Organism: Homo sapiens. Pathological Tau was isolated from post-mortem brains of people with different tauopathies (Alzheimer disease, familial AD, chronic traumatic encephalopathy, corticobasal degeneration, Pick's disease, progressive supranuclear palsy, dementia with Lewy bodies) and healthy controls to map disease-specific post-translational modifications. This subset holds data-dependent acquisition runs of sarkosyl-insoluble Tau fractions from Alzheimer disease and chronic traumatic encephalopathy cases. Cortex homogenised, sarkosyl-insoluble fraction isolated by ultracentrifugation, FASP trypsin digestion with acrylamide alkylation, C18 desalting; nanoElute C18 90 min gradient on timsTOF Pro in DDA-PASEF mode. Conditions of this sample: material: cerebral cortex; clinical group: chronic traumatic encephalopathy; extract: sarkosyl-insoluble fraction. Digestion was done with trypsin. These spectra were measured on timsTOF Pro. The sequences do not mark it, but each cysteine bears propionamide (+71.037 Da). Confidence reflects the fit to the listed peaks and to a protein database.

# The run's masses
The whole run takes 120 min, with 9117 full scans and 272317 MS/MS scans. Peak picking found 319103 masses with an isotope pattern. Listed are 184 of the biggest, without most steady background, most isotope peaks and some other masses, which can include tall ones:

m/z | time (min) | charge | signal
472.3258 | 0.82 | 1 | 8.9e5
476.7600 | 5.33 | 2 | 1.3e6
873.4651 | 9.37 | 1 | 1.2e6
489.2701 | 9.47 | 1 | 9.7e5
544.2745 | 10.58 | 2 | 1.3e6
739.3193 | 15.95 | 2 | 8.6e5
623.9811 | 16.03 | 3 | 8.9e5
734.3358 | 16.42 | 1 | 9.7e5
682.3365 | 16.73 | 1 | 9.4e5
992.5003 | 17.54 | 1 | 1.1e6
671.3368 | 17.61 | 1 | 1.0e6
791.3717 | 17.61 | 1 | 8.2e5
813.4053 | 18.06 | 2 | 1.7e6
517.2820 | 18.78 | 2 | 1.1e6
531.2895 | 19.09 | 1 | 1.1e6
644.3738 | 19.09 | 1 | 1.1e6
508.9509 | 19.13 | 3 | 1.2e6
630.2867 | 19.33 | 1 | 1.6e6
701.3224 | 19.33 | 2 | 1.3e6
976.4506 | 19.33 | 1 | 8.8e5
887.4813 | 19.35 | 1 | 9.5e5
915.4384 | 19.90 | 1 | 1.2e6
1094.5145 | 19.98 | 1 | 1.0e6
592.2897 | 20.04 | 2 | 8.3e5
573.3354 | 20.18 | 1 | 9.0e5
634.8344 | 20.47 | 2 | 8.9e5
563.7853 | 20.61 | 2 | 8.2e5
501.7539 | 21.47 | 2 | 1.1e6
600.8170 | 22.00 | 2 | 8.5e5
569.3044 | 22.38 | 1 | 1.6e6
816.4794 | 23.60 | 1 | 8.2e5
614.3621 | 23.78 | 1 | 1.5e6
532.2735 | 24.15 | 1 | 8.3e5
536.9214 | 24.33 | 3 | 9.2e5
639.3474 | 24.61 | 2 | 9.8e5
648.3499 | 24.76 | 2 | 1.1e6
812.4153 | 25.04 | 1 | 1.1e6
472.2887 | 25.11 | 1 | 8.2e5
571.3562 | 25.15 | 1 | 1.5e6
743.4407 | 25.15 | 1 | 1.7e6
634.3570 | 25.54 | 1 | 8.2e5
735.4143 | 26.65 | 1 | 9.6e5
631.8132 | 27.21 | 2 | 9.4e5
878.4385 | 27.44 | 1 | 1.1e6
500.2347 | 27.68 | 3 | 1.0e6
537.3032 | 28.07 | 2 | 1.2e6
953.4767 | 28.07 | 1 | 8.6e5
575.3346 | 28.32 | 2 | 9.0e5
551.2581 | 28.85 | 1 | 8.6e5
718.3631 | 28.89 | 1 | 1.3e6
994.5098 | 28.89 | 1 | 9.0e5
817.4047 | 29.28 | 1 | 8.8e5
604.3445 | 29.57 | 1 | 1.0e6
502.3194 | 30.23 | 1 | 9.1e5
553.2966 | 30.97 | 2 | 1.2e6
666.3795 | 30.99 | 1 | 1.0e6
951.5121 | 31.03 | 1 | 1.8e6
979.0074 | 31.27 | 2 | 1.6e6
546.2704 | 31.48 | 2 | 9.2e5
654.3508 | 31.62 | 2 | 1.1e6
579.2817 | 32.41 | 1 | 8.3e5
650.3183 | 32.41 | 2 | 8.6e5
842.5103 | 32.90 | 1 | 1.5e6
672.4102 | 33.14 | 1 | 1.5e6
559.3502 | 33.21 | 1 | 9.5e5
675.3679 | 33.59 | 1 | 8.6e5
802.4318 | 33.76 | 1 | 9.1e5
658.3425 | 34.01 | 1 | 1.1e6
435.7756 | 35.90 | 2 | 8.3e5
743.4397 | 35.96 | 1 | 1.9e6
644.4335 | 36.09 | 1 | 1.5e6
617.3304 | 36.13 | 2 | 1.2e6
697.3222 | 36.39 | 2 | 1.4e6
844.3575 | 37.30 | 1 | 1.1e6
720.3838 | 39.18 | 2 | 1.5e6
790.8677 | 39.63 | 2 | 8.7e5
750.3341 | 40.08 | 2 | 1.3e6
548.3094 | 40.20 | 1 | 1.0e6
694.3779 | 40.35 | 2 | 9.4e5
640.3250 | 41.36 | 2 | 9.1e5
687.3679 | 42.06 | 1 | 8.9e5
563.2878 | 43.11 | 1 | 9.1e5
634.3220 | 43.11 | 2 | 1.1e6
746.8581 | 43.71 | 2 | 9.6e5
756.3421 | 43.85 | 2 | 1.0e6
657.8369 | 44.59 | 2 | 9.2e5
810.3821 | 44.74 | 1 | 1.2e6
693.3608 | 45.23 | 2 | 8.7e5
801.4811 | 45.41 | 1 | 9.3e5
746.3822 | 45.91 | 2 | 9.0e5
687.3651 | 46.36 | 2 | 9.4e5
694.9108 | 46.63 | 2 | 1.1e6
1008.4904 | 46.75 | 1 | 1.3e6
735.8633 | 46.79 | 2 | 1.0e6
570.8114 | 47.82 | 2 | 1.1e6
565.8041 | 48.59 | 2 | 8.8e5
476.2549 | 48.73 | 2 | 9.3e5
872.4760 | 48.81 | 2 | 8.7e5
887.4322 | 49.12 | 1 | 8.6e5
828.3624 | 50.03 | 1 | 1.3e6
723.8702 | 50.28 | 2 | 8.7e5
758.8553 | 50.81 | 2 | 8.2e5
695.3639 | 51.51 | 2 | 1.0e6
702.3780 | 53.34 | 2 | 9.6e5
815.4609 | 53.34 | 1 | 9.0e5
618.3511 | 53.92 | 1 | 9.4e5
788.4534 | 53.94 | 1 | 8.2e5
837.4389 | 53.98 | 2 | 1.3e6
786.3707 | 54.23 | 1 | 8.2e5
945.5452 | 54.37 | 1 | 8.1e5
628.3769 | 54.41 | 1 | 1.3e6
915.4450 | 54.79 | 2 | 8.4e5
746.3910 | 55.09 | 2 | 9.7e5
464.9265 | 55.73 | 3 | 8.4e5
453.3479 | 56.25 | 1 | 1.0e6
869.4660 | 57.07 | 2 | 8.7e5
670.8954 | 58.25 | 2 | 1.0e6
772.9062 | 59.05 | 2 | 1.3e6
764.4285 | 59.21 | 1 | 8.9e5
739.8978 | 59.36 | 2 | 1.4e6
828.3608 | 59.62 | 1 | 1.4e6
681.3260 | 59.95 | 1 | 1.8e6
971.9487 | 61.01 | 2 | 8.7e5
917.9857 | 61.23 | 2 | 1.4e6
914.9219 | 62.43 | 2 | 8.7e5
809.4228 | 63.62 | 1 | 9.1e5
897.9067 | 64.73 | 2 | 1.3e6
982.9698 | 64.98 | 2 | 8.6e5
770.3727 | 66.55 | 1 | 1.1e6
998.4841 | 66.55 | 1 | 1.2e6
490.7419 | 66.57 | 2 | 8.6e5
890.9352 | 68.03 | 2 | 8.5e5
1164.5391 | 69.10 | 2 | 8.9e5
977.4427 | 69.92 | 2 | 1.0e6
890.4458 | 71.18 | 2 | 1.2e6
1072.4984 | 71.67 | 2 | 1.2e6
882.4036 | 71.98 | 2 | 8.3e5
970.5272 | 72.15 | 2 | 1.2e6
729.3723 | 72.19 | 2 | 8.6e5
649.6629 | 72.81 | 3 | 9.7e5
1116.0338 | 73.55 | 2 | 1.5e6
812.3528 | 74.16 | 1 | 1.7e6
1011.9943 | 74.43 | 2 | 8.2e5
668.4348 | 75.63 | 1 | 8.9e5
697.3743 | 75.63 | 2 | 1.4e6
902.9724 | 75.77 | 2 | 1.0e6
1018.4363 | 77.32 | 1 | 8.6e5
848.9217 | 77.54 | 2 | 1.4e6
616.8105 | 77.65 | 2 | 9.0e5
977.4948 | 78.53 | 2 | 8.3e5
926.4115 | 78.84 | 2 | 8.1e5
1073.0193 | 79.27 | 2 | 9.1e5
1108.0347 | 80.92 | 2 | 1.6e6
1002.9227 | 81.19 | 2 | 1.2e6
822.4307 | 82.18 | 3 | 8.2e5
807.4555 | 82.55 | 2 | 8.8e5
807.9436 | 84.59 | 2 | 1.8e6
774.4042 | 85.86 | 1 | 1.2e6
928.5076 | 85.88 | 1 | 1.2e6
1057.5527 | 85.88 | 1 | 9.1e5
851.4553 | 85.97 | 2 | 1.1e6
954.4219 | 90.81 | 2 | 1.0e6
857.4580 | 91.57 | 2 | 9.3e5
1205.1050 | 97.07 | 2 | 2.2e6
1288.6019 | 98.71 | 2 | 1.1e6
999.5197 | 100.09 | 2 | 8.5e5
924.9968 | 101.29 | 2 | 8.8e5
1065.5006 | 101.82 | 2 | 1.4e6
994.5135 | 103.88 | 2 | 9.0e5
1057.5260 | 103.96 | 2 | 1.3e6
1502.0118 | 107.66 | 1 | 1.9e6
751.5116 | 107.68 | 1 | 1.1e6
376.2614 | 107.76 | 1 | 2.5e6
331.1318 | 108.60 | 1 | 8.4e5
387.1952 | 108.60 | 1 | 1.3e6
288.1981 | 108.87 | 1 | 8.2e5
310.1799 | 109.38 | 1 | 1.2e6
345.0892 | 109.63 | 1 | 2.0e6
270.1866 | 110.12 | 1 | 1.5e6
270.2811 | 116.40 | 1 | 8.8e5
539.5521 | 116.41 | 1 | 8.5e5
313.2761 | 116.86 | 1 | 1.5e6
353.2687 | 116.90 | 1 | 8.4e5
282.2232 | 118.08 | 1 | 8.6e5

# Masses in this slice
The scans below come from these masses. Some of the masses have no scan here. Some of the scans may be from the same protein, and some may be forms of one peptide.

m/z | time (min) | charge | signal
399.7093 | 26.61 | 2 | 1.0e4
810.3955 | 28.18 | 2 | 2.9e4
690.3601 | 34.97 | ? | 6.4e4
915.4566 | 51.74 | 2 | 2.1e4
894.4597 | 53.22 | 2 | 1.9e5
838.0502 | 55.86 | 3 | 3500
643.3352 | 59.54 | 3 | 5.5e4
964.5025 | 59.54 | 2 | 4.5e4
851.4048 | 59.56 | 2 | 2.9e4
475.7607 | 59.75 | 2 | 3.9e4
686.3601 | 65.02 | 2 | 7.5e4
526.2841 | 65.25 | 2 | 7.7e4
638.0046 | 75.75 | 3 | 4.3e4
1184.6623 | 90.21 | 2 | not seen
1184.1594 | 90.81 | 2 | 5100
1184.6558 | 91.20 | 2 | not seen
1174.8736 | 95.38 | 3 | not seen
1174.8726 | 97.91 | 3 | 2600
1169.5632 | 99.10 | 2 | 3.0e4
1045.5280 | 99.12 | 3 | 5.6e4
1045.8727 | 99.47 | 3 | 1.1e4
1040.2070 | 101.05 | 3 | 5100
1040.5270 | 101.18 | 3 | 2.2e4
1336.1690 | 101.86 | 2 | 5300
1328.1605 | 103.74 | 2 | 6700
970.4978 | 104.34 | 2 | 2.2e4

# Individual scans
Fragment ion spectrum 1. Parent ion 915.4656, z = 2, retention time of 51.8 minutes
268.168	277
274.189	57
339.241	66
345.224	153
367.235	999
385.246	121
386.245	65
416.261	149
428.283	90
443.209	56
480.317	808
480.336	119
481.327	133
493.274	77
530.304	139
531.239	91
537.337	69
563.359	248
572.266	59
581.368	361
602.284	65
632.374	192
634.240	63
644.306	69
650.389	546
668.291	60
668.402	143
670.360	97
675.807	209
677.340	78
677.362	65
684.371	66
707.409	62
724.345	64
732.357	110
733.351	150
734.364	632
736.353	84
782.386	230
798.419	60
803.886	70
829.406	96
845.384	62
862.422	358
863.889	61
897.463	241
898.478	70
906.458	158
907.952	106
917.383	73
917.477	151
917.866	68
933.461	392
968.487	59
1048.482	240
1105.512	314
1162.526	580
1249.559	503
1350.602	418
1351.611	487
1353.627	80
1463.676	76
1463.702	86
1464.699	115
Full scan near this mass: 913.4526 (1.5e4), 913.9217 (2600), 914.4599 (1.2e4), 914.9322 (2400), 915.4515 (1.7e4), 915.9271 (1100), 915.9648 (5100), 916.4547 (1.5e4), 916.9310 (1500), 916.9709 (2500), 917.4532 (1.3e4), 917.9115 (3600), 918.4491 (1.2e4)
Match: [Delta:H(2)C(2)]-AIGVLTSGGDAQGM[Oxidation]NAAVR 90%
From: ATP-dependent 6-phosphofructokinase, platelet type (PFKP, Q01813) (or a close relative)
Annotation:
y2 274.189
y3 345.224
y4 416.261
y5 530.304
y6 677.340
y7 734.364
y8 862.422
y9 933.461
y10 1048.482
y11 1105.512
y12 1162.526
y13 1249.559
y14 1350.602
y14^2+ 675.807
y15 1463.702
y15^2+ 732.357
b3 268.168
b4 367.235
b5 480.317
b6 581.368
b7 668.402
b10 897.463
b11 968.487
y7-64 670.360
y8-64 798.419
y8-17 845.384
b6-18 563.359
b7-18 650.389
b8-18 707.409
a4 339.241
parent-18^2+ 906.458
y14 M+1 1351.611
y15 M+1 1464.699

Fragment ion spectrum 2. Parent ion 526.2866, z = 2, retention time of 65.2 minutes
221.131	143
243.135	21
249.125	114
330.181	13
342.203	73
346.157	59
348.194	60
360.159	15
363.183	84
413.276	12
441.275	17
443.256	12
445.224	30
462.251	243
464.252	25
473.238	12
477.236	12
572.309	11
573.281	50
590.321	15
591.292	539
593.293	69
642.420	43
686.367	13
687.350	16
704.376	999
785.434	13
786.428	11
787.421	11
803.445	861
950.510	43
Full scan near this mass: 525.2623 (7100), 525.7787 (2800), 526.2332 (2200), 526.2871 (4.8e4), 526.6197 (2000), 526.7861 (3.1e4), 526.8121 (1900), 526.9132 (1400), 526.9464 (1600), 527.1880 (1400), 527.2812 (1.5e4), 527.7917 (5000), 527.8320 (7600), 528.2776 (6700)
Match: TFVLEVMGR 99%
From: ATP-dependent 6-phosphofructokinase, platelet type (PFKP, Q01813) (or a close relative)
Annotation:
y3 363.183
y4 462.251
y5 591.292
y6 704.376
y7 803.445
y8 950.510
b2 249.125
b3 348.194
b5 590.321
y3-17 346.157
y4-17 445.224
y5-18 573.281
y6-18 686.367
y6-17 687.350
y7-18 785.434
y7-17 786.428
b3-18 330.181
b5-18 572.309
a2 221.131
int. LE 243.135
int. VLE 342.203
int. EVM 360.159
int. VLEV 441.275

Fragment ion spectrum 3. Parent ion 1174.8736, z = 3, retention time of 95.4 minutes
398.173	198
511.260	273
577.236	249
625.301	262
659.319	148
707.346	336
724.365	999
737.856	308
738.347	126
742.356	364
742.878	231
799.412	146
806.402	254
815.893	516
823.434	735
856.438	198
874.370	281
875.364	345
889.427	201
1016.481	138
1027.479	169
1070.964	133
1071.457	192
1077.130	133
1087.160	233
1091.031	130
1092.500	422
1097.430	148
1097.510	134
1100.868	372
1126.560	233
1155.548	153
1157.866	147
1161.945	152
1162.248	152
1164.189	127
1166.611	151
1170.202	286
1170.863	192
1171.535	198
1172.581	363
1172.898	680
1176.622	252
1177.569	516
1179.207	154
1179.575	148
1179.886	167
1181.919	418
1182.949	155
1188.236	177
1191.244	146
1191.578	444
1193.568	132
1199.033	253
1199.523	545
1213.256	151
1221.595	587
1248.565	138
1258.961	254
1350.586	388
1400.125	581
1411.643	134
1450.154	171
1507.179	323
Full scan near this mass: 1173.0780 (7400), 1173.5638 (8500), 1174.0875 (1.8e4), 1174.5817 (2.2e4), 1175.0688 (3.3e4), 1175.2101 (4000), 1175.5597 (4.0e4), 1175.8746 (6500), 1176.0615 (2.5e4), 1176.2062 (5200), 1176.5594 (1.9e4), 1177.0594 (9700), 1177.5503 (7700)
Match: YAYLNVVGM[Oxidation]VGSIDNDFCGTDMTIGTDSALHR 90%
From: ATP-dependent 6-phosphofructokinase, platelet type (PFKP, Q01813)
Annotation:
y7 799.412
y8 856.438
y14^2+ 737.856
y22^2+ 1199.033
y23^2+ 1248.565
y25^2+ 1350.586
y26^2+ 1400.125
b3 398.173
b4 511.260
b5 625.301
b6 724.365
b7 823.434
b9 1027.479
b10 1126.560
b6-17 707.346
b7-17 806.402

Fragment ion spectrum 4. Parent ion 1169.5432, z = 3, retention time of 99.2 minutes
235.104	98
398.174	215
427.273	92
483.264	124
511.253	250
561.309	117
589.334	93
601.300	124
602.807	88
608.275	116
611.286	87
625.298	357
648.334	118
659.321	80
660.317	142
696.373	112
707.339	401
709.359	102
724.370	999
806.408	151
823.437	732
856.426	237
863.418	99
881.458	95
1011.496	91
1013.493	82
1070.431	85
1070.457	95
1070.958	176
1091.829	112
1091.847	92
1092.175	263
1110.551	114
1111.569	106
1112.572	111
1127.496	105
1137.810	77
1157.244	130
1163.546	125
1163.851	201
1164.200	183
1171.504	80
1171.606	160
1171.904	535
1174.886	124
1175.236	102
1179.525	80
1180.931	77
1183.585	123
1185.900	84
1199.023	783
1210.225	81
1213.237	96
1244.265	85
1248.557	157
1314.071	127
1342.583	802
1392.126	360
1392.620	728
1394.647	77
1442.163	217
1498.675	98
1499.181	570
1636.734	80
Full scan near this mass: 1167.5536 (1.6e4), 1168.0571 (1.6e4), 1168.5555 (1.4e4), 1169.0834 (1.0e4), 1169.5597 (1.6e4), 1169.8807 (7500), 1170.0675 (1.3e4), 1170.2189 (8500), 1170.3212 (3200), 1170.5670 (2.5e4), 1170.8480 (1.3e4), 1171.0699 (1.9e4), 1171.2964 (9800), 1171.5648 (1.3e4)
Relative to scan 3, this peptide measures about 15.99 Da lighter. Shared peaks include scan 3's b3, b4, b5, b6, b7, y8, y22^2+ and y23^2+. Shifted by that mass, divided by the ion's charge: that scan's b9 to 1011.496, b10 to 1110.551, y25^2+ to 1342.583, y26^2+ to 1392.126.
Match: YAYLNVVGMVGSIDNDFCGTDMTIGTDSALHR 90%
From: ATP-dependent 6-phosphofructokinase, platelet type (PFKP, Q01813)
Annotation:
y8 856.426
y11^2+ 601.300
y19^2+ 1070.457
y22^2+ 1199.023
y23^2+ 1248.557
y24^2+ 1314.071
y25^2+ 1342.583
y26^2+ 1392.126
y28^2+ 1498.675
y30^2+ 1636.734
b2 235.104
b3 398.174
b4 511.253
b5 625.298
b6 724.370
b7 823.437
b9 1011.496
b10 1110.551
y11-18 1183.585
b5-17 608.275
b6-17 707.339
b7-17 806.408
b8-17 863.418
a6 696.373
parent-18^3+ 1163.546
parent-17^3+ 1163.851
y19^2+ M+1 1070.958
y26^2+ M+1 1392.620

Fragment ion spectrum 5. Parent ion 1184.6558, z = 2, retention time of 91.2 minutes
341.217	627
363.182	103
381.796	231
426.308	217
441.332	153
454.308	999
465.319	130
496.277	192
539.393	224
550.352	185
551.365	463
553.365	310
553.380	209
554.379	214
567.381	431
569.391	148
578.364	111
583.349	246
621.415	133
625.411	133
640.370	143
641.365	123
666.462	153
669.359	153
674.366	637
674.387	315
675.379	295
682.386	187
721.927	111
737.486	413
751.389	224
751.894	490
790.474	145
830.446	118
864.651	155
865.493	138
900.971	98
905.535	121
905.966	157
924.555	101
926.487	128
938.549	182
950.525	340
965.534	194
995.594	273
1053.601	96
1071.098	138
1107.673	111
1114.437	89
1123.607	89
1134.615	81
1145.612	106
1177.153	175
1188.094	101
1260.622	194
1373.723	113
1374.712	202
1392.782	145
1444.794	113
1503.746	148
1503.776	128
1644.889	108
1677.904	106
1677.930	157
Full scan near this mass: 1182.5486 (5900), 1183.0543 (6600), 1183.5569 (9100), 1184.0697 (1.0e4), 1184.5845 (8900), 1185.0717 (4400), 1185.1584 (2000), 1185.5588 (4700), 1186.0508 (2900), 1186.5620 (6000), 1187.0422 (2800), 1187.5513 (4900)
Match: LNIIIVAEGAIDTQNKPITSEK selected as M+1 90%
From: ATP-dependent 6-phosphofructokinase, platelet type (PFKP, Q01813)
Annotation:
y3 363.182
y6 674.366
y10 1145.612
y11 1260.622
y12 1373.723
y14^2+ 751.389
y17^2+ 900.971
b3 341.217
b4 454.308
b5 567.381
b6 666.462
b7 737.486
b11 1107.673
b5-17 550.352
b9-18 905.535
a4 426.308
y14^2+ M+1 751.894

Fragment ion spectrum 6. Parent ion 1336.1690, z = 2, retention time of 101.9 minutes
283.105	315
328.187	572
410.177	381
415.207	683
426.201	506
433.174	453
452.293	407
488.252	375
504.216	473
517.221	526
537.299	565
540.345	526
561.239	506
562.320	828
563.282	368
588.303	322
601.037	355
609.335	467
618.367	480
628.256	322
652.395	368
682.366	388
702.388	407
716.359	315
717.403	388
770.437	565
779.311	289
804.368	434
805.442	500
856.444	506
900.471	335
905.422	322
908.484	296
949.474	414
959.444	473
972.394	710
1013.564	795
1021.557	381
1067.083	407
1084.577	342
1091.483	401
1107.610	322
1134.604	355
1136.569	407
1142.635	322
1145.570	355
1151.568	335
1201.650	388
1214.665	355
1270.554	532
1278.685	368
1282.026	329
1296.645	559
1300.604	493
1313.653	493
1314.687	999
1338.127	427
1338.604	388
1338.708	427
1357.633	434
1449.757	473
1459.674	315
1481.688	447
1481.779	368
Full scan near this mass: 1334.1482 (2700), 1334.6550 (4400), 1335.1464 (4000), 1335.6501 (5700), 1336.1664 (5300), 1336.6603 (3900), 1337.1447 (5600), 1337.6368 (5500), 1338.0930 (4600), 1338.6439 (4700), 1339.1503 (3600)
Match: M[Oxidation]GVEAVIALLEATPDTPACVVSLNGN 30%; or other 70%
From: ATP-dependent 6-phosphofructokinase, platelet type (PFKP, Q01813), if the peptide is right
Annotation:
y7 702.388
y11 1145.570
y13 1357.633
b4 433.174
b5 504.216
b7 716.359
b9 900.471
b10 1013.564
b11 1142.635
b13 1314.687

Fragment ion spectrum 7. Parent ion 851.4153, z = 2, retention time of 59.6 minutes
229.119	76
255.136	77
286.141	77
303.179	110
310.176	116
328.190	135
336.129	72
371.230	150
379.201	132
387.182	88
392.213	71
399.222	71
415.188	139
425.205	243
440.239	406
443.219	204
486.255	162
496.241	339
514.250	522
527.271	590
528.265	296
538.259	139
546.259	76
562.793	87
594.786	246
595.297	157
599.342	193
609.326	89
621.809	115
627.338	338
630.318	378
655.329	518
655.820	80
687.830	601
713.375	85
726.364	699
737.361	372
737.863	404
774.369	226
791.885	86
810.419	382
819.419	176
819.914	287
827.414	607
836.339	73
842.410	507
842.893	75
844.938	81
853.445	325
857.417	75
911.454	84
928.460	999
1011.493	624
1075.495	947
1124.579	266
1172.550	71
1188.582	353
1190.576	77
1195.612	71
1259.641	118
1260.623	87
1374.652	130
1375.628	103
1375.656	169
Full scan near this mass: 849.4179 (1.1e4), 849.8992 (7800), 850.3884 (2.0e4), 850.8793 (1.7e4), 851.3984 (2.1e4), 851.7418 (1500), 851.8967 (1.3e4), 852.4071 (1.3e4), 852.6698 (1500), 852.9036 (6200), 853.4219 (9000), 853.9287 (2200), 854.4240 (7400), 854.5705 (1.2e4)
Match: EVVDAIM[Oxidation]TTAQSHQR 99%
From: ATP-dependent 6-phosphofructokinase, platelet type (PFKP, Q01813)
Annotation:
y2 303.179
y3 440.239
y4 527.271
y5 655.329
y6 726.364
y7 827.414
y8 928.460
y9 1075.495
y9^2+ 538.259
y10 1188.582
y10^2+ 594.786
y11 1259.641
y11^2+ 630.318
y12 1374.652
y12^2+ 687.830
y13^2+ 737.361
b2 229.119
b3 328.190
b4 443.219
b5 514.250
b6 627.338
b7 774.369
y10-64 1124.579
y10-64^2+ 562.793
y11-17^2+ 621.809
b3-18 310.176
b4-18 425.205
b5-18 496.241
b6-18 609.326
b8-18 857.417
a5 486.255
a6 599.342
parent-64^2+ 819.419
parent-18^2+ 842.410
parent-17^2+ 842.893
int. VDA 286.141
y13^2+ M+1 737.863
parent-64^2+ M+1 819.914
y12 M+1 1375.656

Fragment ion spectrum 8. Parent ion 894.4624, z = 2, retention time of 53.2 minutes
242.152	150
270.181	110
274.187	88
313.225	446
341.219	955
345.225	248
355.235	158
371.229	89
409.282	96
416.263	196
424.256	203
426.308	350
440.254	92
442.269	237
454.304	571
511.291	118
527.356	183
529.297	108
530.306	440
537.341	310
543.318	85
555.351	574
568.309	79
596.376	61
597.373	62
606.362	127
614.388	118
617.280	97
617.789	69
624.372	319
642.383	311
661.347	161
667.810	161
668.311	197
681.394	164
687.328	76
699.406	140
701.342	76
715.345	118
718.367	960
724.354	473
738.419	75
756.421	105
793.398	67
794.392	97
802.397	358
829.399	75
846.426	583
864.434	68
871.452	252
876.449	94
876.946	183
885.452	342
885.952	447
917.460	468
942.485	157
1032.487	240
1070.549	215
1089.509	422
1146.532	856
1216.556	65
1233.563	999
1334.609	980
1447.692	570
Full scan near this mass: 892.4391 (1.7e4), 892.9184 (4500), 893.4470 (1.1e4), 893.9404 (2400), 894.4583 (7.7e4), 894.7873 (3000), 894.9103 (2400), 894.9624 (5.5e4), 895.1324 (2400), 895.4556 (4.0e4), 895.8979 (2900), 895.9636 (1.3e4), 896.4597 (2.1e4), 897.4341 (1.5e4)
Against scan 1, this peptide measures about 42.01 Da lighter. Shared peaks include that scan's y2, y3, y4 and y5.
Match: AIGVLTSGGDAQGMNAAVR 99%
From: ATP-dependent 6-phosphofructokinase, platelet type (PFKP, Q01813) (or a close relative)
Annotation:
y2 274.187
y3 345.225
y4 416.263
y5 530.306
y6 661.347
y7 718.367
y8 846.426
y9 917.460
y10 1032.487
y11 1089.509
y12 1146.532
y13 1233.563
y13^2+ 617.280
y14 1334.609
y14^2+ 667.810
y15 1447.692
y15^2+ 724.354
y17^2+ 802.397
b3 242.152
b4 341.219
b5 454.304
b6 555.351
b7 642.383
b8 699.406
b9 756.421
b10 871.452
b11 942.485
b12 1070.549
y7-17 701.342
y8-17 829.399
y15-18^2+ 715.345
y17-18^2+ 793.398
b6-18 537.341
b7-18 624.372
b8-18 681.394
b9-18 738.419
a4 313.225
a5 426.308
a6 527.356
a7 614.388
parent-18^2+ 885.452
parent-17^2+ 885.952
int. IGV 270.181
int. GVLT 371.229
y14^2+ M+1 668.311

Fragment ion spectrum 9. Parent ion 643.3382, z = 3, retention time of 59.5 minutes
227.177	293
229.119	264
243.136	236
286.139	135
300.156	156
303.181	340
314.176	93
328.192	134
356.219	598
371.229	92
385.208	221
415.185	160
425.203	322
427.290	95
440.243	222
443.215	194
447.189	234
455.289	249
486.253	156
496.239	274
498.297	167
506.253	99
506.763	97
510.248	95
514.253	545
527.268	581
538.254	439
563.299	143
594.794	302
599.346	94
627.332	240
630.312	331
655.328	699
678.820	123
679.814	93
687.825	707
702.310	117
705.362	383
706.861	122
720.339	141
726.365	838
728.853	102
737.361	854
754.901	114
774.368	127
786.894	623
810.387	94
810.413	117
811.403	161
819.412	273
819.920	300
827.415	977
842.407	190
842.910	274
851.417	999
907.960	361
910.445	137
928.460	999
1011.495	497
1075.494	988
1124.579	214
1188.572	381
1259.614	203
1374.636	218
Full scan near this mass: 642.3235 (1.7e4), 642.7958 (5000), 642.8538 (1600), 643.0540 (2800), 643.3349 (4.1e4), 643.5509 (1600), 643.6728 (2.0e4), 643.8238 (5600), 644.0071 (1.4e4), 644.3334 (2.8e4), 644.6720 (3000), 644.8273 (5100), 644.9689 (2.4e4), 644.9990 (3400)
Relative to scan 7, the neutral mass is about 226.18 Da heavier. The two peak together, so the shorter may have broken off the longer in the ion source. Shared peaks include scan 7's y9^2+, y10, y10^2+, y11, y11^2+, y12, y12^2+ and y13^2+. Moved by the same mass: scan 7's b2 to 455.289 (b4 here).
Match: IIEVVDAIM[Oxidation]TTAQSHQR 99%
From: ATP-dependent 6-phosphofructokinase, platelet type (PFKP, Q01813)
Annotation:
y2 303.181
y3 440.243
y4 527.268
y5 655.328
y6 726.365
y7 827.415
y8 928.460
y9 1075.494
y9^2+ 538.254
y10 1188.572
y10^2+ 594.794
y11 1259.614
y11^2+ 630.312
y12 1374.636
y12^2+ 687.825
y13^2+ 737.361
y14^2+ 786.894
y15^2+ 851.417
y16^2+ 907.960
b2 227.177
b3 356.219
b4 455.289
y4-17 510.248
y7-17 810.387
y8-18 910.445
y9-64 1011.495
y9-64^2+ 506.253
y10-64 1124.579
y12-18^2+ 678.820
y13-64^2+ 705.362
y13-17^2+ 728.853
y14-64^2+ 754.901
y15-64^2+ 819.412
y15-18^2+ 842.407
y15-17^2+ 842.910
a4 427.290
int. EV 229.119
int. IE 243.136
int. VDA 286.139
int. DAI 300.156
int. VVDA 385.208
int. EVVD 443.215
int. DAIM[Oxidation] 447.189
y15-64^2+ M+1 819.920

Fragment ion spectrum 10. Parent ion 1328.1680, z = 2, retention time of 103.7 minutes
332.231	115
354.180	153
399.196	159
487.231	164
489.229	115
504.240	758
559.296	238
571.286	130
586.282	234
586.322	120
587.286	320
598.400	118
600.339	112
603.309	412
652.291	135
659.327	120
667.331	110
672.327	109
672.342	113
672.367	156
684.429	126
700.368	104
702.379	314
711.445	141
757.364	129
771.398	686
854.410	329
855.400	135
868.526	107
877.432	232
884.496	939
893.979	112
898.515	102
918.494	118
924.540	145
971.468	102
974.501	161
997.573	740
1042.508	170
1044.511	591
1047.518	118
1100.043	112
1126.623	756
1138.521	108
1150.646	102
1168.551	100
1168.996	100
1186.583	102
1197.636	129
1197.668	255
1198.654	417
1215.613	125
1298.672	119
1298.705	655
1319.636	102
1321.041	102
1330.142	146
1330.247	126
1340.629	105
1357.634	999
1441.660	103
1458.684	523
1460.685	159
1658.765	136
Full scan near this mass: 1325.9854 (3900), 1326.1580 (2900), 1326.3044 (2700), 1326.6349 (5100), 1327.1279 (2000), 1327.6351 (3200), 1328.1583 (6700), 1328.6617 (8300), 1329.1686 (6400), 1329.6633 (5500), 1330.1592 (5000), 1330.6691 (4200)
Match: MGVEAVIALLEATPDTPACVVSLNGN 90%
From: ATP-dependent 6-phosphofructokinase, platelet type (PFKP, Q01813)
Annotation:
y5 504.240
y6 603.309
y7 702.379
y10 1044.511
y13 1357.634
y14 1458.684
y16 1658.765
b6 587.286
b7 700.368
b8 771.398
b9 884.496
b10 997.573
b11 1126.623
b12 1197.668
b13 1298.705
y4-18 399.196
y6-17 586.282
y13-17 1340.629
y14-17 1441.660
parent-17^2+ 1319.636

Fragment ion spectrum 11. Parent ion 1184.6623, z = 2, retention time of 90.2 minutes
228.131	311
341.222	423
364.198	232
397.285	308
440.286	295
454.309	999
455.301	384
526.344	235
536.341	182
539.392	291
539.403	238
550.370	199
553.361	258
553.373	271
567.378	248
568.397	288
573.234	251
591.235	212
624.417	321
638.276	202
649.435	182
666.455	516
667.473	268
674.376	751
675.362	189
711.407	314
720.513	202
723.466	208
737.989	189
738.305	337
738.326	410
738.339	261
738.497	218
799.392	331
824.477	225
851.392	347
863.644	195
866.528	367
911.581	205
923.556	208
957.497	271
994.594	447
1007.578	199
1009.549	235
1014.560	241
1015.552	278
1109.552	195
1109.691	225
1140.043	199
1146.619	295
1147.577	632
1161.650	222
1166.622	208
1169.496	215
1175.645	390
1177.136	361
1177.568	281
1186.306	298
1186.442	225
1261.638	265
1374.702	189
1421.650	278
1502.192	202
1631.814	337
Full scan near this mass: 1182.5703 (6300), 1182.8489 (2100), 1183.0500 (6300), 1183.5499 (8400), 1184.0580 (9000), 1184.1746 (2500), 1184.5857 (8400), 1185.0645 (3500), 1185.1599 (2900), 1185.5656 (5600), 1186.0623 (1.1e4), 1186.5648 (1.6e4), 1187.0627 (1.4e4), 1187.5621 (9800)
Match: LNIIIVAEGAIDTQN[Deamidated]KPITSEK 50%; or LNIIIVAEGAIDTQ[Deamidated]NKPITSEK 25%; or other 25%
Same sequence; the site is what is uncertain.
From: ATP-dependent 6-phosphofructokinase, platelet type (PFKP, Q01813), if the peptide is right
Annotation under the best match:
y6 674.376
y10 1146.619
y11 1261.638
y12 1374.702
y15 1631.814
y19^2+ 1014.560
b2 228.131
b3 341.222
b4 454.309
b5 567.378
b6 666.455
b8 866.528
b9 923.556
b10 994.594
b5-17 550.370
b6-17 649.435
a5 539.392
parent-18^2+ 1175.645
int. KPIT 440.286

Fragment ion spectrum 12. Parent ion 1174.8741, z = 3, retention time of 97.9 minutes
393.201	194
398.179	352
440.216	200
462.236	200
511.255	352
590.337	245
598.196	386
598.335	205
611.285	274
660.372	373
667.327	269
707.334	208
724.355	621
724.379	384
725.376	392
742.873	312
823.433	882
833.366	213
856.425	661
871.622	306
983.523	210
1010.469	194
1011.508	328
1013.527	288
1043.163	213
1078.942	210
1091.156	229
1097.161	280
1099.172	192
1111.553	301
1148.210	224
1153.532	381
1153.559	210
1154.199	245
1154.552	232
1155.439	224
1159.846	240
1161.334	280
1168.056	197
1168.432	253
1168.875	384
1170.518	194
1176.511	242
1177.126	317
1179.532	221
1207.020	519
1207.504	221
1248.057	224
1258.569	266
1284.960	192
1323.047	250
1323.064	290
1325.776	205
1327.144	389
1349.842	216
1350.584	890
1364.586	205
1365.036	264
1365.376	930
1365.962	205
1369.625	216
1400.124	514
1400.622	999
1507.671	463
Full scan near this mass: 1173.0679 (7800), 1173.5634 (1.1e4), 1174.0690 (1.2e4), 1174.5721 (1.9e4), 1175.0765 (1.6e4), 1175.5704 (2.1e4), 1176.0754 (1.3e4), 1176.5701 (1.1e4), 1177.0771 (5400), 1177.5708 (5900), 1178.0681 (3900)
The same precursor as scan 3, but 2 min later. A modification may sit on another residue here, which would move the fragments between the two sites. Shared peaks include that scan's b4, b6, b7, y8, y25^2+ and y26^2+.
Match: YAYLNVVGMVGSIDNDFCGTDM[Oxidation]TIGTDSALHR 55%; or other 45%
From: ATP-dependent 6-phosphofructokinase, platelet type (PFKP, Q01813), if the peptide is right
Annotation:
y8 856.425
y22^2+ 1207.020
y25^2+ 1350.584
y26^2+ 1400.124
b4 511.255
b6 724.355
b7 823.433
b9 1011.508
y23-17^2+ 1248.057
b6-17 707.334
parent-64^3+ 1153.532
parent-18^3+ 1168.875
int. AYLN 462.236
y26^2+ M+1 1400.622

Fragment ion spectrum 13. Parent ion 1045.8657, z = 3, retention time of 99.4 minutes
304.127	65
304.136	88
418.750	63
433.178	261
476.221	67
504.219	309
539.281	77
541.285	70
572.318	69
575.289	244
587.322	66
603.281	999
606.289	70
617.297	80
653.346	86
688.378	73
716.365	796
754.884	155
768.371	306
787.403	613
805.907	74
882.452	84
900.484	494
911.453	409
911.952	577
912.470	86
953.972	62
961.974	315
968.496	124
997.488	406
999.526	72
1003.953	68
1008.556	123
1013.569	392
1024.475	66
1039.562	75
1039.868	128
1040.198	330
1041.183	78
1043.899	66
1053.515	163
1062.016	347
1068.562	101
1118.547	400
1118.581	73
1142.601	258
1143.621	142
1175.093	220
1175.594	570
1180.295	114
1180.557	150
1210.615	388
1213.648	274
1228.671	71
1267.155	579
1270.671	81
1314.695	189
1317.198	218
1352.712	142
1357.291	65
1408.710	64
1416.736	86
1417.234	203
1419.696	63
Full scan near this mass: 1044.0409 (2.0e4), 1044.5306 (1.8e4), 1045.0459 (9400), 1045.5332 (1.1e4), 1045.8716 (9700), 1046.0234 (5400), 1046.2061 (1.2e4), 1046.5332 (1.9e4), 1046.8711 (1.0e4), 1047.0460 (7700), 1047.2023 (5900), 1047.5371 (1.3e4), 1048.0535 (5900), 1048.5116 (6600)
Match: M[Oxidation]GVEAVIALLEATPDTPACVVSLN[Deamidated]GNHAVR 95%
From: ATP-dependent 6-phosphofructokinase, platelet type (PFKP, Q01813)
Annotation:
y6 653.346
y7 768.371
y9 968.496
y14^2+ 754.884
y17^2+ 911.453
y18^2+ 961.974
y19^2+ 997.488
y20^2+ 1062.016
y21^2+ 1118.547
y22^2+ 1175.093
y23^2+ 1210.615
y24^2+ 1267.155
y27^2+ 1416.736
b3 304.136
b4 433.178
b5 504.219
b6 603.281
b7 716.365
b8 787.403
b9 900.484
b10 1013.569
b11 1142.601
b12 1213.648
b13 1314.695
y20-17^2+ 1053.515
b6-64 539.281
a6 575.289
parent-18^3+ 1039.868
parent-17^3+ 1040.198
y17^2+ M+1 911.952
y22^2+ M+1 1175.594
y27^2+ M+1 1417.234

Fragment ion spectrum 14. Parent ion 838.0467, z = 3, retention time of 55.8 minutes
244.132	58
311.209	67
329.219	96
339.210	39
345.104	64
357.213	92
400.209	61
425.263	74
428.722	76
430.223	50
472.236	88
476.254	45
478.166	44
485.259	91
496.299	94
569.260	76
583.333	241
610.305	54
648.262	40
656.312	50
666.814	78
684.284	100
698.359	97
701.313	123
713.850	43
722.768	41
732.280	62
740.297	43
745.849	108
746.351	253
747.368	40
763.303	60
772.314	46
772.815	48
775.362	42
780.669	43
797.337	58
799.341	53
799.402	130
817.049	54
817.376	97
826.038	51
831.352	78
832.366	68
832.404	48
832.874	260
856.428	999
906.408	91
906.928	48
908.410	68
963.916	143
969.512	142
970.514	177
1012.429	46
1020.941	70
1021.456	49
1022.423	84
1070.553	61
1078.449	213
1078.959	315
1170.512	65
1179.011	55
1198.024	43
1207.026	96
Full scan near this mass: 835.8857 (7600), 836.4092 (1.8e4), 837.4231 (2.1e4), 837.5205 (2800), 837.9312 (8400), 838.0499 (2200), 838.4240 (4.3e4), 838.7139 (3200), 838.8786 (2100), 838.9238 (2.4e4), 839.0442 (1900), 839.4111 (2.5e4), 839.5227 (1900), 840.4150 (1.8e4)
Match: VGSIDNDFCGTDM[Oxidation]TIGTDSALHR 99%
From: ATP-dependent 6-phosphofructokinase, platelet type (PFKP, Q01813) (or a close relative)
Annotation:
y3 425.263
y4 496.299
y5 583.333
y6 698.359
y7 799.402
y7^2+ 400.209
y8 856.428
y8^2+ 428.722
y9 969.512
y9^2+ 485.259
y10 1070.553
y12^2+ 666.814
y14^2+ 745.849
y15^2+ 832.874
y16^2+ 906.408
y17^2+ 963.916
y18^2+ 1020.941
y19^2+ 1078.449
y22^2+ 1207.026
b3 244.132
b4 357.213
b5 472.236
b7 701.313
b9 1022.423
y9-18^2+ 476.254
y14-64^2+ 713.850
y18-17^2+ 1012.429
y22-18^2+ 1198.024
b6-17 569.260
b7-17 684.284
b8-17 831.352
a4 329.219
parent-17^3+ 832.366
int. DND 345.104
y19^2+ M+1 1078.959

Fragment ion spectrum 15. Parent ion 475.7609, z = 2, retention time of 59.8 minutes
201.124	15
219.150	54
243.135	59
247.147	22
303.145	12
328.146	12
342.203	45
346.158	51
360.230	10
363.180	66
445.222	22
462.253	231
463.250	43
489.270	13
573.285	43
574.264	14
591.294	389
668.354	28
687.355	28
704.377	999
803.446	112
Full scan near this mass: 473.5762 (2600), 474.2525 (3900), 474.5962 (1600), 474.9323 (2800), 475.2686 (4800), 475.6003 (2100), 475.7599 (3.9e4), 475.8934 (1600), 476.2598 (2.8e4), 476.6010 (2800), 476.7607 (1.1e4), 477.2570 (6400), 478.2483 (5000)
Relative to scan 2, this peptide measures about 101.05 Da lighter. Shared peaks include scan 2's y3, y4, y5, y6 and y7. Moved by the same mass: scan 2's b3 to 247.147 (b2 here), b5 to 489.270 (b4 here).
Match: FVLEVMGR 99%
From: ATP-dependent 6-phosphofructokinase, platelet type (PFKP, Q01813) (or a close relative)
Annotation:
y3 363.180
y4 462.253
y5 591.294
y6 704.377
y7 803.446
b2 247.147
b3 360.230
b4 489.270
y3-17 346.158
y4-17 445.222
y5-18 573.285
y5-17 574.264
y6-17 687.355
a2 219.150
int. LE 243.135
int. VLE 342.203

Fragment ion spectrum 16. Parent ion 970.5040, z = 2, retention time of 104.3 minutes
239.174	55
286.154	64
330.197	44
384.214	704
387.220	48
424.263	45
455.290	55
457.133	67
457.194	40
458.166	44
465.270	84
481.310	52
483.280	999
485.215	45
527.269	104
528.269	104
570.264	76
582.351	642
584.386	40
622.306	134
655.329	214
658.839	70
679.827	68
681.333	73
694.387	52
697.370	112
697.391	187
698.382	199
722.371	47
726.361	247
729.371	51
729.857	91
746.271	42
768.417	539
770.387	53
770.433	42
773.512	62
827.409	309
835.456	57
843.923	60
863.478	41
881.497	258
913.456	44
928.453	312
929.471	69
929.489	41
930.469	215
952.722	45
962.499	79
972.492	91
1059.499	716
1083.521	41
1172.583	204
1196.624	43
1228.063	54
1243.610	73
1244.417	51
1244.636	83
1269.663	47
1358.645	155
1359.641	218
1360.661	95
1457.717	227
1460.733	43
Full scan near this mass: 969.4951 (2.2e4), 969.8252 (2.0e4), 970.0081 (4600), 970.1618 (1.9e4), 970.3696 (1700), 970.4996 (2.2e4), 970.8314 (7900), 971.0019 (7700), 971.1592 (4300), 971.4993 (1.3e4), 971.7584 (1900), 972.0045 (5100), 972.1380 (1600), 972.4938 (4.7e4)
Compared with scan 9, this peptide measures about 12.00 Da heavier. The peaks in common include that scan's y4, y5, y6, y7 and y8.
Match: [Formyl]-IIEVVDAIMTTAQSHQR 90%
From: ATP-dependent 6-phosphofructokinase, platelet type (PFKP, Q01813)
Annotation:
y4 527.269
y5 655.329
y6 726.361
y7 827.409
y8 928.453
y9 1059.499
y10 1172.583
y11 1243.610
y11^2+ 622.306
y12 1358.645
y12^2+ 679.827
y13 1457.717
y13^2+ 729.371
b3 384.214
b4 483.280
b5 582.351
b6 697.370
b7 768.417
b8 881.497
y2-17 286.154
y14-17^2+ 770.387
b4-18 465.270
b8-18 863.478
b11-18 1196.624
y12 M+1 1359.641

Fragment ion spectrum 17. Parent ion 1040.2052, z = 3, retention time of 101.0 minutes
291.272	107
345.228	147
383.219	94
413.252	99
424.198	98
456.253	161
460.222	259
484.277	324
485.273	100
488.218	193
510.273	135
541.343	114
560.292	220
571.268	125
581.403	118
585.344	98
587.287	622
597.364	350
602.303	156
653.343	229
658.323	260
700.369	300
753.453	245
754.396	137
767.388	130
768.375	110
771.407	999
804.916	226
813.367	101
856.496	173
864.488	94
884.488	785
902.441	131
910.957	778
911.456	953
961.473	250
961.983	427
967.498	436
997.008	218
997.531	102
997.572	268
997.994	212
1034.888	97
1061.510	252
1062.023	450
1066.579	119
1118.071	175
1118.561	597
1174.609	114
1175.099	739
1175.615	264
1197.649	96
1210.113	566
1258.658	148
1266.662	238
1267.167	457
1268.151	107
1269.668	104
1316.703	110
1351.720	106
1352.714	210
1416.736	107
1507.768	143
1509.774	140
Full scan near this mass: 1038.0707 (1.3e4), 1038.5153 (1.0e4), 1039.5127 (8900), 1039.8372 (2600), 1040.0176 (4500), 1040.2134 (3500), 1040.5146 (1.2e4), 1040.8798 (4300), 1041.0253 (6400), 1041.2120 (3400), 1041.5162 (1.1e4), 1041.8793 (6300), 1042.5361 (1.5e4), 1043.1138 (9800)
Relative to scan 10, the neutral mass is about 463.27 Da heavier. The peaks in common include that scan's b6, b7, b8, b9, b10 and b12. Moved by the same mass: scan 10's y5 to 967.498 (y9 here), y6 to 1066.579 (y10 here), y10 to 1507.768 (y14 here).
Match: MGVEAVIALLEATPDTPACVVSLNGNHAVR 99%
From: ATP-dependent 6-phosphofructokinase, platelet type (PFKP, Q01813)
Annotation:
y3 345.228
y6 653.343
y7 767.388
y9 967.498
y10 1066.579
y14 1507.768
y14^2+ 754.396
y15^2+ 804.916
y17^2+ 910.957
y18^2+ 961.473
y19^2+ 997.008
y20^2+ 1061.510
y21^2+ 1118.071
y22^2+ 1174.609
y23^2+ 1210.113
y24^2+ 1266.662
y26^2+ 1351.720
b5 488.218
b6 587.287
b7 700.369
b8 771.407
b9 884.488
b10 997.572
b12 1197.649
y17-17^2+ 902.441
a5 460.222
a9 856.496
y17^2+ M+1 911.456
y24^2+ M+1 1267.167

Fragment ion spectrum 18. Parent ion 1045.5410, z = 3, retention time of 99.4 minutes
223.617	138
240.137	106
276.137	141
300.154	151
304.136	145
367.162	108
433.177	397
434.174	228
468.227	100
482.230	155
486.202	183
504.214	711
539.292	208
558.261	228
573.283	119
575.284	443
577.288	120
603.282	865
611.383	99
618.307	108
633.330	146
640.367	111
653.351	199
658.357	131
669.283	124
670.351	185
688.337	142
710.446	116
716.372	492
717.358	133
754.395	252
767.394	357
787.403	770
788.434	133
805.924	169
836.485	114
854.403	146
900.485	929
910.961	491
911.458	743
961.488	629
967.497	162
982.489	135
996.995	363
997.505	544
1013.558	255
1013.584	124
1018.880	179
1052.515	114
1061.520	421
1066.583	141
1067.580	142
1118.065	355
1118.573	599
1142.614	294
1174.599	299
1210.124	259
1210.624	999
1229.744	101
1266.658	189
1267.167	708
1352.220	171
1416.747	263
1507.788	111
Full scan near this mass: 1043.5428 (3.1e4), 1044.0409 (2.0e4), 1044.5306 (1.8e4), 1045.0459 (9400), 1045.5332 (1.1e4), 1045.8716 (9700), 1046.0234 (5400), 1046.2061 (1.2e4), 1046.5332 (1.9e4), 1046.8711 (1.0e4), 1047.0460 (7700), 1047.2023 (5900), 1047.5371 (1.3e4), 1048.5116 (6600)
Relative to scan 13, this peptide measures about 0.97 Da lighter. The peaks in common include scan 13's b5, b6, b7, b8, b9, b10, b11 and y6. Shifted by that mass, divided by the ion's charge: that scan's y7 to 767.394, y14^2+ to 754.395, y17^2+ to 910.961, y18^2+ to 961.488, y19^2+ to 996.995.
Match: M[Oxidation]GVEAVIALLEATPDTPACVVSLNGNHAVR 99%
From: ATP-dependent 6-phosphofructokinase, platelet type (PFKP, Q01813)
Annotation:
y6 653.351
y7 767.394
y9 967.497
y10 1066.583
y12^2+ 670.351
y14 1507.788
y14^2+ 754.395
y17^2+ 910.961
y18^2+ 961.488
y19^2+ 996.995
y20^2+ 1061.520
y21^2+ 1118.065
y22^2+ 1174.599
y23^2+ 1210.124
y24^2+ 1266.658
b3 304.136
b4 433.177
b5 504.214
b6 603.282
b7 716.372
b8 787.403
b9 900.485
b10 1013.558
b11 1142.614
y20-18^2+ 1052.515
b5-18 486.202
b9-64 836.485
a3 276.137
a6 575.284
int. VEA 300.154
y17^2+ M+1 911.458
y19^2+ M+1 997.505
y10 M+1 1067.580
y21^2+ M+1 1118.573

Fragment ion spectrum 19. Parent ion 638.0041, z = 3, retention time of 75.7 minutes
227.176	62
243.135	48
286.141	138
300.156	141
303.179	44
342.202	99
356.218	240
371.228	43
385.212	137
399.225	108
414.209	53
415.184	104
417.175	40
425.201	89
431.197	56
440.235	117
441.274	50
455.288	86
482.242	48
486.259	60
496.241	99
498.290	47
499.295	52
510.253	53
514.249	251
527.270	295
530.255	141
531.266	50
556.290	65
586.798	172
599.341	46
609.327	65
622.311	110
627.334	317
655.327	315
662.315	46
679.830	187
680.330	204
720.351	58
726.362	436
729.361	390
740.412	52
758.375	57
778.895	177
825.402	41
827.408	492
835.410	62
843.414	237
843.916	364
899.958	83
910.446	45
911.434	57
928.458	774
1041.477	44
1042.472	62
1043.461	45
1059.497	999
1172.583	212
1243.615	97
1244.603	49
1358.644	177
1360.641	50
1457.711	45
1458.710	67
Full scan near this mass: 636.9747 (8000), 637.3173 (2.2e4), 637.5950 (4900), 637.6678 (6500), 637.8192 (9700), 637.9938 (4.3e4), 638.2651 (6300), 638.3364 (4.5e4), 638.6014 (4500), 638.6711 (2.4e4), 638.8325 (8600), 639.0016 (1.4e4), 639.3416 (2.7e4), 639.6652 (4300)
Against scan 9, the neutral mass is about 16.00 Da lighter. Recurring here: that scan's b4, y2, y3, y4, y5, y6, y7 and y8. Shifted by that mass, divided by the ion's charge: that scan's y9 to 1059.497, y9^2+ to 530.255, y10 to 1172.583, y10^2+ to 586.798, y11 to 1243.615.
Match: IIEVVDAIMTTAQSHQR 99%
From: ATP-dependent 6-phosphofructokinase, platelet type (PFKP, Q01813)
Annotation:
y2 303.179
y3 440.235
y4 527.270
y5 655.327
y6 726.362
y7 827.408
y7^2+ 414.209
y8 928.458
y9 1059.497
y9^2+ 530.255
y10 1172.583
y10^2+ 586.798
y11 1243.615
y11^2+ 622.311
y12 1358.644
y12^2+ 679.830
y13 1457.711
y13^2+ 729.361
y14^2+ 778.895
y15^2+ 843.414
y16^2+ 899.958
b2 227.176
b3 356.218
b4 455.288
b7 740.412
y8-18 910.446
y8-17 911.434
y9-18 1041.477
y9-17 1042.472
y13-18^2+ 720.351
int. IE 243.135
int. VDA 286.141
int. DAI 300.156
int. IEV 342.202
int. VDAI 399.225
int. DAIM 431.197
int. IEVV 441.274
y12^2+ M+1 680.330
y15^2+ M+1 843.916
y13 M+1 1458.710

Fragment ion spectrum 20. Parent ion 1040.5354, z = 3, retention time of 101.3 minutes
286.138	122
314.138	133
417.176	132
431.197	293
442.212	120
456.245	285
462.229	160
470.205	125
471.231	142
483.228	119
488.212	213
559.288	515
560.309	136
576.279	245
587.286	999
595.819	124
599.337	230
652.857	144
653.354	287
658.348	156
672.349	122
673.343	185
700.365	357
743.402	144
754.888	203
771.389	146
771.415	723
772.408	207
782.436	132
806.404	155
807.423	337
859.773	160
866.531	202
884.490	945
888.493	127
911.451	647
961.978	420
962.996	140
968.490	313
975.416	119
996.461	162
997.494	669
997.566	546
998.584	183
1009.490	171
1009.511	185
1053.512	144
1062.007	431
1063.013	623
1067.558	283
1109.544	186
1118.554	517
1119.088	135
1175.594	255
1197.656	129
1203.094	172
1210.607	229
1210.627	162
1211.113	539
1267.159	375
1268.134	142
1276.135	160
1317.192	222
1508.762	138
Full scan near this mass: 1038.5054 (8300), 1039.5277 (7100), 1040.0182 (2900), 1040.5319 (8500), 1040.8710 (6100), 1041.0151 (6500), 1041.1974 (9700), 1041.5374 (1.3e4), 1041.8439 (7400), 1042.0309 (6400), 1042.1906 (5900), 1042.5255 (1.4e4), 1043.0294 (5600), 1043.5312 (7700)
Compared with scan 17, this peptide measures about 0.99 Da heavier. Shared peaks include scan 17's b5, b6, b7, b8, b9, b10, b12 and y6. Moved by the same mass, divided by the ion's charge: scan 17's y9 to 968.490, y10 to 1067.558, y14 to 1508.762, y14^2+ to 754.888, y17^2+ to 911.451.
Match: MGVEAVIALLEATPDTPACVVSLN[Deamidated]GNHAVR 85%; or other 15%
From: ATP-dependent 6-phosphofructokinase, platelet type (PFKP, Q01813)
Annotation:
y6 653.354
y9 968.490
y10 1067.558
y14 1508.762
y14^2+ 754.888
y17^2+ 911.451
y18^2+ 961.978
y19^2+ 997.494
y20^2+ 1062.007
y21^2+ 1118.554
y23^2+ 1210.607
y24^2+ 1267.159
b4 417.176
b5 488.212
b6 587.286
b7 700.365
b8 771.415
b9 884.490
b10 997.566
b12 1197.656
y20-17^2+ 1053.512
y21-18^2+ 1109.544
b5-18 470.205
a6 559.288
int. GVE 286.138
int. PACV 442.212
y23^2+ M+1 1211.113

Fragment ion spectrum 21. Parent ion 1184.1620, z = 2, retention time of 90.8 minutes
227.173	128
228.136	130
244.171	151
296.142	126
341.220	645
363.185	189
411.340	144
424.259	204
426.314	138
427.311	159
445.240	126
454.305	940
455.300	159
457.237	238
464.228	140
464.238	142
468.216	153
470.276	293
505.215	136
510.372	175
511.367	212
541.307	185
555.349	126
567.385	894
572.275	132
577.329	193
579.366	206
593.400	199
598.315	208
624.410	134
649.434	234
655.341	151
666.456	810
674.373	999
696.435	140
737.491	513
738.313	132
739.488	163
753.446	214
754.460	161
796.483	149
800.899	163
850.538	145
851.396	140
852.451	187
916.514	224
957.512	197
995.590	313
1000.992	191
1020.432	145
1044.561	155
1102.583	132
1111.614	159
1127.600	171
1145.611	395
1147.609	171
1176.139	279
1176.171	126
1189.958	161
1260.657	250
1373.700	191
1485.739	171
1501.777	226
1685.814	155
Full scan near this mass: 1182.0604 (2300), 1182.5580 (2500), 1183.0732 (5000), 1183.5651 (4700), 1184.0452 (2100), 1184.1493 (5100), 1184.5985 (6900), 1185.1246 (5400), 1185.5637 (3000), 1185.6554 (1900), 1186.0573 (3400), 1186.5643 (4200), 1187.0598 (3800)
Match: LNIIIVAEGAIDTQNKPITSEK 99%
From: ATP-dependent 6-phosphofructokinase, platelet type (PFKP, Q01813)
Annotation:
y3 363.185
y4 464.238
y5 577.329
y6 674.373
y8 916.514
y9 1044.561
y10 1145.611
y11 1260.657
y12 1373.700
y14 1501.777
y18^2+ 957.512
y21^2+ 1127.600
b2 228.136
b3 341.220
b4 454.305
b5 567.385
b6 666.456
b7 737.491
b6-17 649.434
b21-17^2+ 1102.583
int. II 227.173

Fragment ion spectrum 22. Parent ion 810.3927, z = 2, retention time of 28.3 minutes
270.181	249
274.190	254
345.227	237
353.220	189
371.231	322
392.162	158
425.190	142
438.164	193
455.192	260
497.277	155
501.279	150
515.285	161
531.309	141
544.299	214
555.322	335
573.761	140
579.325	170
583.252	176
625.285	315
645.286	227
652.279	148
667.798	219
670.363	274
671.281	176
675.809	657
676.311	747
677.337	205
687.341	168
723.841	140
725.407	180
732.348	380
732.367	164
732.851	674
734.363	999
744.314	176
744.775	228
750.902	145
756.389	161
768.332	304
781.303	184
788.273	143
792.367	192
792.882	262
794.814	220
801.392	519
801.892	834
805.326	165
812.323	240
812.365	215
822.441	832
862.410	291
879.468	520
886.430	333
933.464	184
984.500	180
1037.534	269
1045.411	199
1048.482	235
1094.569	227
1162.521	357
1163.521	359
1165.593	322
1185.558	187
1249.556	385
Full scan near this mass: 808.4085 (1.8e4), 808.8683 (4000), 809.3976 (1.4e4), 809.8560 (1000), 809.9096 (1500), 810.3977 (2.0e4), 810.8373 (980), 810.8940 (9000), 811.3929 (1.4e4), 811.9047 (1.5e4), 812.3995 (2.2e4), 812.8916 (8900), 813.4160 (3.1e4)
Compared with scan 1, this peptide measures about 210.15 Da lighter. Shared peaks include that scan's y7, y8, y9, y10, y12, y13, y14^2+ and y15^2+. Moved by the same mass: that scan's b6 to 371.231 (b4 here).
Match: GVLTSGGDAQGM[Oxidation]NAAVR 99%
From: ATP-dependent 6-phosphofructokinase, platelet type (PFKP, Q01813) (or a close relative)
Annotation:
y2 274.190
y3 345.227
y6 677.337
y7 734.363
y8 862.410
y9 933.464
y10 1048.482
y12 1162.521
y13 1249.556
y13^2+ 625.285
y14^2+ 675.809
y15^2+ 732.348
b3 270.181
b4 371.231
b6 515.285
b8 687.341
b10 886.430
y7-64 670.363
y13-64 1185.558
y15-17^2+ 723.841
b4-18 353.220
b6-18 497.277
parent-18^2+ 801.392
parent-17^2+ 801.892
y14^2+ M+1 676.311
y15^2+ M+1 732.851
y12 M+1 1163.521

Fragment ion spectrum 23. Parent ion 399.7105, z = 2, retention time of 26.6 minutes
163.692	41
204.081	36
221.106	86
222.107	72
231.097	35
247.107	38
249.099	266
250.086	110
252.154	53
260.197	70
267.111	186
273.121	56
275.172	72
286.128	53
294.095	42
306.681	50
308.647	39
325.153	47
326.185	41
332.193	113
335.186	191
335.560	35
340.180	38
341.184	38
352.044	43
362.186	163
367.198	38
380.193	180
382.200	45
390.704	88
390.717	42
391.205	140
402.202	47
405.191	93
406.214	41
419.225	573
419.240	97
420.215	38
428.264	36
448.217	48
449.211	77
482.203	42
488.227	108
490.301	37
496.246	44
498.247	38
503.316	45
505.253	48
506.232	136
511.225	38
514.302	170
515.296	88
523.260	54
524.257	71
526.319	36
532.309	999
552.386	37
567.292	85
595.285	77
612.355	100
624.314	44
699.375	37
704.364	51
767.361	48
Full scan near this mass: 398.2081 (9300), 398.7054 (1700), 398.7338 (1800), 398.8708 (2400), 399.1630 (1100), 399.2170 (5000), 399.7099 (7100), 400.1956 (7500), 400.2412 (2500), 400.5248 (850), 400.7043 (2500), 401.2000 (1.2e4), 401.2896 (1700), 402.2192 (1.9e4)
Match: EHLSGAGK 99%
From: ATP-dependent 6-phosphofructokinase, platelet type (PFKP, Q01813)
Annotation:
y3 275.172
y4 332.193
y5 419.225
y6 532.309
y7^2+ 335.186
b2 267.111
b3 380.193
b6 595.285
y5-17 402.202
y6-18 514.302
y7-18^2+ 326.185
b2-18 249.099
b3-18 362.186
b4-18 449.211
b5-18 506.232
a6 567.292
parent-18^2+ 390.704
int. SGAG 273.121

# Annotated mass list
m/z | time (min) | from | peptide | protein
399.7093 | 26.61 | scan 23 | EHLSGAGK | PFKP
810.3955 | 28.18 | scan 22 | GVLTSGGDAQGM[Oxidation]NAAVR | PFKP (or a close relative)
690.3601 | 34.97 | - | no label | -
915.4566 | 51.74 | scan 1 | [Delta:H(2)C(2)]-AIGVLTSGGDAQGM[Oxidation]NAAVR | PFKP (or a close relative)
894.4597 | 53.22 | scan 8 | AIGVLTSGGDAQGMNAAVR | PFKP (or a close relative)
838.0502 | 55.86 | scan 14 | VGSIDNDFCGTDM[Oxidation]TIGTDSALHR | PFKP (or a close relative)
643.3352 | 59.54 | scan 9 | IIEVVDAIM[Oxidation]TTAQSHQR | PFKP
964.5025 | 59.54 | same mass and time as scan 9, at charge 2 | IIEVVDAIM[Oxidation]TTAQSHQR | PFKP
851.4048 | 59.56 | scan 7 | EVVDAIM[Oxidation]TTAQSHQR | PFKP
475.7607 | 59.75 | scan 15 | FVLEVMGR | PFKP (or a close relative)
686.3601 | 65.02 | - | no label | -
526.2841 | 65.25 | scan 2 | TFVLEVMGR | PFKP (or a close relative)
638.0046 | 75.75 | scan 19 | IIEVVDAIMTTAQSHQR | PFKP
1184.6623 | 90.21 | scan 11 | LNIIIVAEGAIDTQN[Deamidated]KPITSEK (uncertain) | PFKP, if the peptide is right
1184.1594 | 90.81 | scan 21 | LNIIIVAEGAIDTQNKPITSEK | PFKP
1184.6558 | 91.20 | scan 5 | LNIIIVAEGAIDTQNKPITSEK selected as M+1 | PFKP
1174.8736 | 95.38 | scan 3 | YAYLNVVGM[Oxidation]VGSIDNDFCGTDMTIGTDSALHR | PFKP
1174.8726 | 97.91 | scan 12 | YAYLNVVGMVGSIDNDFCGTDM[Oxidation]TIGTDSALHR (uncertain) | PFKP, if the peptide is right
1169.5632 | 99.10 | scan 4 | YAYLNVVGMVGSIDNDFCGTDMTIGTDSALHR | PFKP
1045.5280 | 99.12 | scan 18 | M[Oxidation]GVEAVIALLEATPDTPACVVSLNGNHAVR | PFKP
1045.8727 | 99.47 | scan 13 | M[Oxidation]GVEAVIALLEATPDTPACVVSLN[Deamidated]GNHAVR | PFKP
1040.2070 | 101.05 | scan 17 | MGVEAVIALLEATPDTPACVVSLNGNHAVR | PFKP
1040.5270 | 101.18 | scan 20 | MGVEAVIALLEATPDTPACVVSLN[Deamidated]GNHAVR | PFKP
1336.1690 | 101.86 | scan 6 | M[Oxidation]GVEAVIALLEATPDTPACVVSLNGN (only a guess) | PFKP, if the peptide is right
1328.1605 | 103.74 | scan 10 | MGVEAVIALLEATPDTPACVVSLNGN | PFKP
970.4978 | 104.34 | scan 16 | [Formyl]-IIEVVDAIMTTAQSHQR | PFKP

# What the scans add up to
- Scans 1, 2, 3, 4, 5, 7, 8, 9, 10, 13, 14, 15, 16, 17, 18, 19, 20, 21, 22 and 23: 12 peptides of ATP-dependent 6-phosphofructokinase, platelet type (PFKP, Q01813). These scans cover residues 18-44, 162-219, 266-287 and 325-354 of its 784 residues. 5 of the peptides could also come from a close relative. Scans 6, 11 and 12 may belong here too.